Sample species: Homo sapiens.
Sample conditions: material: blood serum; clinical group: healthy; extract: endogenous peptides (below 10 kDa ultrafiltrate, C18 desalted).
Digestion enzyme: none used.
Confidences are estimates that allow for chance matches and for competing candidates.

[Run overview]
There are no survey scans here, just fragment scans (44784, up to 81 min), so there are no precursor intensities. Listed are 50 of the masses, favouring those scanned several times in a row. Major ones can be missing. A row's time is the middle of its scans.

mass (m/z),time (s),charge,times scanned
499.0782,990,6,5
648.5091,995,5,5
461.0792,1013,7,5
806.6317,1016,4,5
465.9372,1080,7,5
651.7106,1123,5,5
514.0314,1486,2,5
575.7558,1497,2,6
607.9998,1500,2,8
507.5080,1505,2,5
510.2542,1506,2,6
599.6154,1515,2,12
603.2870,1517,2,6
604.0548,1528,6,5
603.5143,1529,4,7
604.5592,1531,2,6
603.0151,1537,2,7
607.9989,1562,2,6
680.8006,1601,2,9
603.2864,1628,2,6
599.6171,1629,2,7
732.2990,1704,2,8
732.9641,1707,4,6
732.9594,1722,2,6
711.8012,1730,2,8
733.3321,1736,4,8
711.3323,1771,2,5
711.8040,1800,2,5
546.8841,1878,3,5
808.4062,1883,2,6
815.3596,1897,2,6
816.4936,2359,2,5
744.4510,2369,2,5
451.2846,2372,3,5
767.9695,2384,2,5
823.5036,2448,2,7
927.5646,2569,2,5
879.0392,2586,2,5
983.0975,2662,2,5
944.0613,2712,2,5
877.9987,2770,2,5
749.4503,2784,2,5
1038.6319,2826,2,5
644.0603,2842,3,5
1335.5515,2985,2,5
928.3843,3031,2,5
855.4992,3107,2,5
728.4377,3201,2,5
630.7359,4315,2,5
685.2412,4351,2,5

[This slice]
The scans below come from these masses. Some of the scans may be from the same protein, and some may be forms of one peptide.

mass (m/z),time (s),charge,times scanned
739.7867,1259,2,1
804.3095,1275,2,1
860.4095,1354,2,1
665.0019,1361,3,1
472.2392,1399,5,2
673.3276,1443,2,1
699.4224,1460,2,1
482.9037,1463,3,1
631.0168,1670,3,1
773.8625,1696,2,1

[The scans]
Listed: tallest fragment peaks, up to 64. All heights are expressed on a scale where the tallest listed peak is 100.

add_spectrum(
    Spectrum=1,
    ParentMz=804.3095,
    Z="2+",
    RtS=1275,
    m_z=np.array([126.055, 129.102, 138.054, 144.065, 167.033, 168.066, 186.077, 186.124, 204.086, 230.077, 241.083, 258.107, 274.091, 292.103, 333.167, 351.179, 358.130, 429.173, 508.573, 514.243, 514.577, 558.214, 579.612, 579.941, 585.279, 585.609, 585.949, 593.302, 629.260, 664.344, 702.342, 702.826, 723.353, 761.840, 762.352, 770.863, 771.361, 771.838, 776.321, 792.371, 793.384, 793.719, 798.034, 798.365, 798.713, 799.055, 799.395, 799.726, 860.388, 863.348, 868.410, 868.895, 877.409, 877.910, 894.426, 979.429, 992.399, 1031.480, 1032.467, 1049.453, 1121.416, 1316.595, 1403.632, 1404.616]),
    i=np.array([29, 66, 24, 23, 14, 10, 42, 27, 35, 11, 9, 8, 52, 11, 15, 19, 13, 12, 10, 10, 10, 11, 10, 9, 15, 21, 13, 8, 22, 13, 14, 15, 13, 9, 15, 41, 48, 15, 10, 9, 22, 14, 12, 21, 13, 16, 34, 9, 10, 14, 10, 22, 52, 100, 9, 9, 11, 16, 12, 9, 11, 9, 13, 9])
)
Leading candidate: NDQEEESFAEGHSE (90%)
From: Caveolae-associated protein 2 (CAVIN2, O95810)
Marked peaks: b2 at 230.077 | b3 at 358.130 | y4 at 429.173 | y5 at 558.214 | y6 at 629.260 | y7 at 776.321 | y8 at 863.348 | y9 at 992.399 | y10 at 1121.416

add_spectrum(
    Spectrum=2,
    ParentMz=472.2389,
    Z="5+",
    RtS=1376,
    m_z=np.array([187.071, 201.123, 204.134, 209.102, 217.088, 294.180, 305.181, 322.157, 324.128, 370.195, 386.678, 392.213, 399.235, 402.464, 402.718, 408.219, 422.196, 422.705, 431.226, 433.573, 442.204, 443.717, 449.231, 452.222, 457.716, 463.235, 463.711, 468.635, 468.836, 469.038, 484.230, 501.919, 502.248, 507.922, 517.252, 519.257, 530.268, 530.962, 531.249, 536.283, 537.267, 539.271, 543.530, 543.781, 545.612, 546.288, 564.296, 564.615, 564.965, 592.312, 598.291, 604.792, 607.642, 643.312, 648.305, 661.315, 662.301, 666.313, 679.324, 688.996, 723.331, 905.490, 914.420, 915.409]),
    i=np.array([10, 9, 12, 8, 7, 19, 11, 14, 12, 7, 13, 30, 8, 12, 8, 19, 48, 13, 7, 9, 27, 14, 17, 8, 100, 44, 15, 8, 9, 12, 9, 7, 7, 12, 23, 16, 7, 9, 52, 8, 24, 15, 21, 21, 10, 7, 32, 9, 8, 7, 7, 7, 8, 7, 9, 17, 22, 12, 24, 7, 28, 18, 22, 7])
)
Leading candidate: DAHKSEVAHRFKDLGEENFK (90%)
From: Albumin (ALB, P02768)
Marked peaks: b2 at 187.071 | y2 at 294.180 | b3 at 324.128 | y3 at 408.219 | y19(5+) at 449.231 | b4 at 452.222 | prec-18(5+) at 468.635 | prec-17(5+) at 468.836 | prec-17(5+) M+1 at 469.038 | b13(3+) at 507.922 | y4-18 at 519.257 | y4 at 537.267 | b14(3+) at 545.612 | b15(3+) at 564.615 | y10-18(2+) at 604.792 | b16(3+) at 607.642 | y5-18 at 648.305 | y5 at 666.313 | y6 at 723.331
Likely also present: HRHPDEAAFFDTASTGK/4 at m/z 472.48, with y2 at 204.134 | y3 at 305.181 | y4 at 392.213 | b3 at 431.226 | y6 at 564.296 | y7 at 679.324 | b8 at 914.420

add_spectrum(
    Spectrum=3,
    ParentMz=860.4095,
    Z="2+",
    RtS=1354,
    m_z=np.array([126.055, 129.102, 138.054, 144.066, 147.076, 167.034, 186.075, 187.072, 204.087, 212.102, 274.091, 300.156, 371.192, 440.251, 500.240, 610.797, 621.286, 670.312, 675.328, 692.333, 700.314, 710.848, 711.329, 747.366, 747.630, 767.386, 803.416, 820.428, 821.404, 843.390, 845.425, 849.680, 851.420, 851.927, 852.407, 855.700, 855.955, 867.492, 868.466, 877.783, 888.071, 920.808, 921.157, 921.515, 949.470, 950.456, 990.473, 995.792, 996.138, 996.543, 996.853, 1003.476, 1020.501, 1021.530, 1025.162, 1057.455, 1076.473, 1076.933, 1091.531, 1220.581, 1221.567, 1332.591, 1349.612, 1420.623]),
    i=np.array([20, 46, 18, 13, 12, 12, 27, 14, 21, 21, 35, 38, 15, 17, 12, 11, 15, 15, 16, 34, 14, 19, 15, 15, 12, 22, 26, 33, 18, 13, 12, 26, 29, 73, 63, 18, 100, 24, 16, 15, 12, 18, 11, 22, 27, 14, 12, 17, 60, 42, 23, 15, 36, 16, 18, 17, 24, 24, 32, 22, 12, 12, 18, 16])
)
Leading candidate: GEIAEEAAEKATSRGSN (99%)
From: Caveolae-associated protein 2 (CAVIN2, O95810)
Marked peaks: b2 at 187.072 | b3 at 300.156 | b4 at 371.192 | b5 at 500.240 | y12(2+) at 610.797 | y6 at 621.286 | y13(2+) at 675.328 | y7 at 692.333 | b7 at 700.314 | y14(2+) at 710.848 | y15(2+) at 767.386 | y8-17 at 803.416 | y8 at 820.428 | prec-18(2+) at 851.420 | y9 at 949.470 | y10-17 at 1003.476 | y10 at 1020.501 | y11 at 1091.531 | y12 at 1220.581 | y13-17 at 1332.591 | y13 at 1349.612

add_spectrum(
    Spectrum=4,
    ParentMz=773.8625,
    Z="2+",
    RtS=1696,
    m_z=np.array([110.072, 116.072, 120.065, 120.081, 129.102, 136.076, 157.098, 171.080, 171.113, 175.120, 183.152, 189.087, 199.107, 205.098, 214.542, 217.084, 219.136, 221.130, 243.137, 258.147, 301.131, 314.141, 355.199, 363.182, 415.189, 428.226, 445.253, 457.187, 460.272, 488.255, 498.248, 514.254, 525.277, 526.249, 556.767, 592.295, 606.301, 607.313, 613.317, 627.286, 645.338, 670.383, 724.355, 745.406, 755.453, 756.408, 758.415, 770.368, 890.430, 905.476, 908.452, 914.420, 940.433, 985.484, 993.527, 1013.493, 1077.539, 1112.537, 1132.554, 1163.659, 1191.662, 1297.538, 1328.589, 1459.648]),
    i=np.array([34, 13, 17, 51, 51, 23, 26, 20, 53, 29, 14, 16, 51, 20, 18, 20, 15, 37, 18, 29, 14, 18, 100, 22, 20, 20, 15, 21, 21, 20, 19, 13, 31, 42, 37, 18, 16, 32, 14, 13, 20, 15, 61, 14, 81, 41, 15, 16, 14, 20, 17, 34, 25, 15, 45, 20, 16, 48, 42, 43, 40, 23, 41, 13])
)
Leading candidate: TDPTPQHYPSFGVT (90%)
From: Tyrosine-protein kinase Fyn (FYN, P06241)
Marked peaks: H immonium at 110.072 | y1 at 120.065 | F immonium at 120.081 | Y immonium at 136.076 | a2 at 189.087 | b2 at 217.084 | y2 at 219.136 | y3-18 at 258.147 | b3 at 314.141 | PQH internal at 363.182 | b4 at 415.189 | PSFGV internal at 488.255 | PQHY internal at 526.249 | y6 at 607.313 | b11-18(2+) at 627.286 | y7 at 770.368 | b8 at 940.433 | y10 at 1132.554 | b12 at 1328.589

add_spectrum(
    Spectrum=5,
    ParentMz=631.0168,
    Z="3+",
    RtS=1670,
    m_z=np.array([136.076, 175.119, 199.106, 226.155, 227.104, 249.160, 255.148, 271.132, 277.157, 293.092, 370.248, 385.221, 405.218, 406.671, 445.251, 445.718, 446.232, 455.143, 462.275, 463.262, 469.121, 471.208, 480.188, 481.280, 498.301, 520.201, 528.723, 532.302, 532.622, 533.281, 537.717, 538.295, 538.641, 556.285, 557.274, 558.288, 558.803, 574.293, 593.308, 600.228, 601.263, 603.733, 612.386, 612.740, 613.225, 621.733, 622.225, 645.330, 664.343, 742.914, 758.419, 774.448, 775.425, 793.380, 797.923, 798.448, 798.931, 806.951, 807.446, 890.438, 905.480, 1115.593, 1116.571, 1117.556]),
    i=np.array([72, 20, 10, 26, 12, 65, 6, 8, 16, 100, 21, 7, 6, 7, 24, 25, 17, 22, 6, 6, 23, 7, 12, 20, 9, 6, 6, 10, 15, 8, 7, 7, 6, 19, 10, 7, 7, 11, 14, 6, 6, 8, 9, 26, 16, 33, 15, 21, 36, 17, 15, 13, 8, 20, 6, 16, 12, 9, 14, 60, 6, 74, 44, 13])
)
Leading candidate: unidentified
A peptide near this m/z would explain some peaks: YLQGAKIPKPEASFSPR/3 at m/z 630.35, with y1 at 175.119 | b2 at 277.157 | y5 at 593.308 | y6 at 664.343 | b7 at 774.448 | y7 at 793.380 | y8 at 890.438

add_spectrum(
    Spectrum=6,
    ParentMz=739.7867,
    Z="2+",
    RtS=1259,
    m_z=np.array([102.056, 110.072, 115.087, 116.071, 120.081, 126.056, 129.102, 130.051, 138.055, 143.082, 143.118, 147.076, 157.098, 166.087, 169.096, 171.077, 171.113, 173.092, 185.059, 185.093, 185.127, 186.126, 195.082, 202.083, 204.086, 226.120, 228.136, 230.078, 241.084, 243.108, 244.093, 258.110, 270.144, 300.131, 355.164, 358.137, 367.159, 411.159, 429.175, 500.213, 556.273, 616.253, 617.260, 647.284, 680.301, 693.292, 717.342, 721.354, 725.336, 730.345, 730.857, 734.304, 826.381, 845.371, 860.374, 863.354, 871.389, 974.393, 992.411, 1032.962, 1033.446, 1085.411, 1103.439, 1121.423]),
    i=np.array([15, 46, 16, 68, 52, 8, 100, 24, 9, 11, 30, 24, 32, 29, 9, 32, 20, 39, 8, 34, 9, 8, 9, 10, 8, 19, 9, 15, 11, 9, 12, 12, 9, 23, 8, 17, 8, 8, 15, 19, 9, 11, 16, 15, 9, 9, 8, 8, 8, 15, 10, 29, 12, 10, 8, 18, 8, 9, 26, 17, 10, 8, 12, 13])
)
Relative to scan 1, this peptide measures about 129.05 Da lighter. Recurring here: that scan's b2 and b3. Moved by the same mass: scan 1's y4 to 300.131 (y3 here), y5 to 429.175 (y4 here), y6 to 500.213 (y5 here), y7 to 647.284 (y6 here), y8 to 734.304 (y7 here).
Leading candidate: NDQEEESFAEGHS (99%)
From: Caveolae-associated protein 2 (CAVIN2, O95810)
Marked peaks: E immonium at 102.056 | H immonium at 110.072 | F immonium at 120.081 | a2 at 202.083 | b2 at 230.078 | y2 at 243.108 | AEG internal at 258.110 | y3 at 300.131 | b3 at 358.137 | y4-18 at 411.159 | y4 at 429.175 | y5 at 500.213 | y11-18(2+) at 616.253 | y6 at 647.284 | y7 at 734.304 | y8 at 863.354 | y9-18 at 974.393 | y9 at 992.411 | y10-18 at 1103.439

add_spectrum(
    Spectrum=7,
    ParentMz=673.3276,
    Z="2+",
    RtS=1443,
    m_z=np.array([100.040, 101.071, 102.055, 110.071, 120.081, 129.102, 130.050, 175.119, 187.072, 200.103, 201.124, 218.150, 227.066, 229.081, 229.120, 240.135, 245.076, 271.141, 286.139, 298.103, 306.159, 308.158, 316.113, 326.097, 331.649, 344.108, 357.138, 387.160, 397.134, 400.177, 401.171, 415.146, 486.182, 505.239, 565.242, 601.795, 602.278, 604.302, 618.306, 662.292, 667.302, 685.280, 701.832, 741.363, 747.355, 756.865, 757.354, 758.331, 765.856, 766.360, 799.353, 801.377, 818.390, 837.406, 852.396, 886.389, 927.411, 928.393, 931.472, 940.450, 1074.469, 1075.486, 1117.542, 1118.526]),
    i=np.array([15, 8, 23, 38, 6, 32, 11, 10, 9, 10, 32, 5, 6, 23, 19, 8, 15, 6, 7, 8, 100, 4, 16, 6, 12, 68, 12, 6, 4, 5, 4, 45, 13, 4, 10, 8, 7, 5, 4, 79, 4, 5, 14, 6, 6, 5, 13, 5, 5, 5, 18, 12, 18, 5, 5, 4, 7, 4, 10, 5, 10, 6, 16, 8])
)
Leading candidate: VEGEIAEEAAEKA (90%)
From: Caveolae-associated protein 2 (CAVIN2, O95810)
Marked peaks: E immonium at 102.055 | a2 at 201.124 | y2 at 218.150 | b2 at 229.120 | b3 at 286.139 | y6 at 618.306 | y7 at 747.355 | y8-17 at 801.377 | y8 at 818.390 | y9 at 931.472 | y11 at 1117.542

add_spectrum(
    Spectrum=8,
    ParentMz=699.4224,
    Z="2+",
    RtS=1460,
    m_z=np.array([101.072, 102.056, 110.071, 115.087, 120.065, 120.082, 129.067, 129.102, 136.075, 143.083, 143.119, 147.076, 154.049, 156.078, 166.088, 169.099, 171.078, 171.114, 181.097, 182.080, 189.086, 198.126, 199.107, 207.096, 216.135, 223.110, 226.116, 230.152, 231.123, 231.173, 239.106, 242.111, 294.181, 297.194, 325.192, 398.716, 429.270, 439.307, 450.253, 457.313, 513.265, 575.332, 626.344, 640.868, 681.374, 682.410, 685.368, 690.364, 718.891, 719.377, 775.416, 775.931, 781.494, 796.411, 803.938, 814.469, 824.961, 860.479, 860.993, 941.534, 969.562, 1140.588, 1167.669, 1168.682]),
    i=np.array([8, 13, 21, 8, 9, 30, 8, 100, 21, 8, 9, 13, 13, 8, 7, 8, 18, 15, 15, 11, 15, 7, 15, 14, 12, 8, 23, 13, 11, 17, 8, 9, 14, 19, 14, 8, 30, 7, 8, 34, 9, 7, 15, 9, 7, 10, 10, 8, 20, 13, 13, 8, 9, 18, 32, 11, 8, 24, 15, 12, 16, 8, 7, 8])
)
Leading candidate: TKKVPQVSTPTLV (90%)
From: Albumin (ALB, P02768)
Marked peaks: Q immonium at 101.072 | b2 at 230.152 | y2 at 231.173 | y4 at 429.270 | b4-18 at 439.307 | b4 at 457.313 | b11-18(2+) at 575.332 | b7 at 781.494 | y9 at 941.534 | b9 at 969.562 | b11 at 1167.669 | y11 at 1168.682

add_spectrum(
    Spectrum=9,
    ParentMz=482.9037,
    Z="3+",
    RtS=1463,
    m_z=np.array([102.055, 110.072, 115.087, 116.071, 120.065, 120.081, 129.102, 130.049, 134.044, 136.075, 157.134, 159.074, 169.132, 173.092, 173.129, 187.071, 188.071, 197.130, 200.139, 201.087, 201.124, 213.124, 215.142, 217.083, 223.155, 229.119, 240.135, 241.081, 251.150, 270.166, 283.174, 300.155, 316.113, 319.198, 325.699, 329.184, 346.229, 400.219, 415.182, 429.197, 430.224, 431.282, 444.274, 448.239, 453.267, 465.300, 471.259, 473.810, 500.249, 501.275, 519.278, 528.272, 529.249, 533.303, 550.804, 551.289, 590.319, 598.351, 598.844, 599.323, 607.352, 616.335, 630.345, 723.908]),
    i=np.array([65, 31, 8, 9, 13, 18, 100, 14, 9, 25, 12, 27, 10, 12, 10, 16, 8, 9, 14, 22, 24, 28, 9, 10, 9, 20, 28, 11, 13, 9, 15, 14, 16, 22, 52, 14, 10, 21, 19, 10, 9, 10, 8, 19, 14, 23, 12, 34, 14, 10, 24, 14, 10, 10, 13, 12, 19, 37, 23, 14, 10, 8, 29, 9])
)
Leading candidate: VEGEIAEEAAEKAT (99%)
From: Caveolae-associated protein 2 (CAVIN2, O95810)
Marked peaks: y1-18 at 102.055 | y1 at 120.065 | y2-18 at 173.092 | a2 at 201.124 | b2 at 229.119 | GEI internal at 300.155 | EGE internal at 316.113 | y3 at 319.198 | AEK internal at 329.184 | AAEK internal at 400.219 | b4 at 415.182 | EGEI internal at 429.197 | y4-18 at 430.224 | y4 at 448.239 | y5-18 at 501.275 | y5 at 519.278 | b5 at 528.272 | y6 at 590.319

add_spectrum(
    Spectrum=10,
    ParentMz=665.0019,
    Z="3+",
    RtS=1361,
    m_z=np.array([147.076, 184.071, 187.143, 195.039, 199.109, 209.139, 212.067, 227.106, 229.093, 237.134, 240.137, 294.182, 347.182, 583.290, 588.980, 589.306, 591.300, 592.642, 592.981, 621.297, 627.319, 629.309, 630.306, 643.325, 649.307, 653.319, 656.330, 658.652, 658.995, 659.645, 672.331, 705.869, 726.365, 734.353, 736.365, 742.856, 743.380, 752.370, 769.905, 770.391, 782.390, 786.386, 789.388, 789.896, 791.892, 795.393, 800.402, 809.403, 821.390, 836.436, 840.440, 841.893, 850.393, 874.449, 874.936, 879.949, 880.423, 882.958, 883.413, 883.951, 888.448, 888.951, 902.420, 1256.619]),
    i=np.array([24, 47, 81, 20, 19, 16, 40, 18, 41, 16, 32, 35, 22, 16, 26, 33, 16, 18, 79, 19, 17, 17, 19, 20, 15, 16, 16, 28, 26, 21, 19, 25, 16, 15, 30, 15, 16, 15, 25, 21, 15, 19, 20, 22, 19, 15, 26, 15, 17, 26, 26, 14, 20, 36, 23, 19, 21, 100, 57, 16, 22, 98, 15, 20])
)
Leading candidate: NNPEKLNRFQQDSQKF (99%)
From: Arf-GAP with coiled-coil, ANK repeat and PH domain-containing protein 2 (ACAP2, Q15057)
Marked peaks: b2-17 at 212.067 | b2 at 229.093 | y2 at 294.182 | b5 at 583.290 | y10(2+) at 649.307 | prec-18(3+) at 658.995 | y11(2+) at 705.869 | y6-18 at 734.353 | b12(2+) at 742.856 | y6 at 752.370 | y12(2+) at 769.905 | b13(2+) at 786.386 | b14-17(2+) at 841.893 | y14-17(2+) at 874.449 | y7 at 880.423 | y14(2+) at 882.958

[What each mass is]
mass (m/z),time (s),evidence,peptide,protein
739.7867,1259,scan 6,NDQEEESFAEGHS,CAVIN2
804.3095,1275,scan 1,NDQEEESFAEGHSE,CAVIN2
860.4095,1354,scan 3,GEIAEEAAEKATSRGSN,CAVIN2
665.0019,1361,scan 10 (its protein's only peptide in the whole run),NNPEKLNRFQQDSQKF,ACAP2 (rests on one peptide)
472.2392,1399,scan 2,DAHKSEVAHRFKDLGEENFK,ALB
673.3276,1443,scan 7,VEGEIAEEAAEKA,CAVIN2
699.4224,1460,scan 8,TKKVPQVSTPTLV,ALB
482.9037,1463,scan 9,VEGEIAEEAAEKAT,CAVIN2
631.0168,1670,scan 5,no label,-
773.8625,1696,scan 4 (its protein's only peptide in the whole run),TDPTPQHYPSFGVT,FYN (rests on one peptide)

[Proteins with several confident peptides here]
- Scans 1, 3, 6, 7 and 9: 5 peptides of Caveolae-associated protein 2 (CAVIN2, O95810). These scans cover residues 326-339 and 347-365 of its 425 residues.
- Scans 2 and 8: 2 peptides of Albumin (ALB, P02768). These scans cover residues 25-44 and 436-448 of its 609 residues.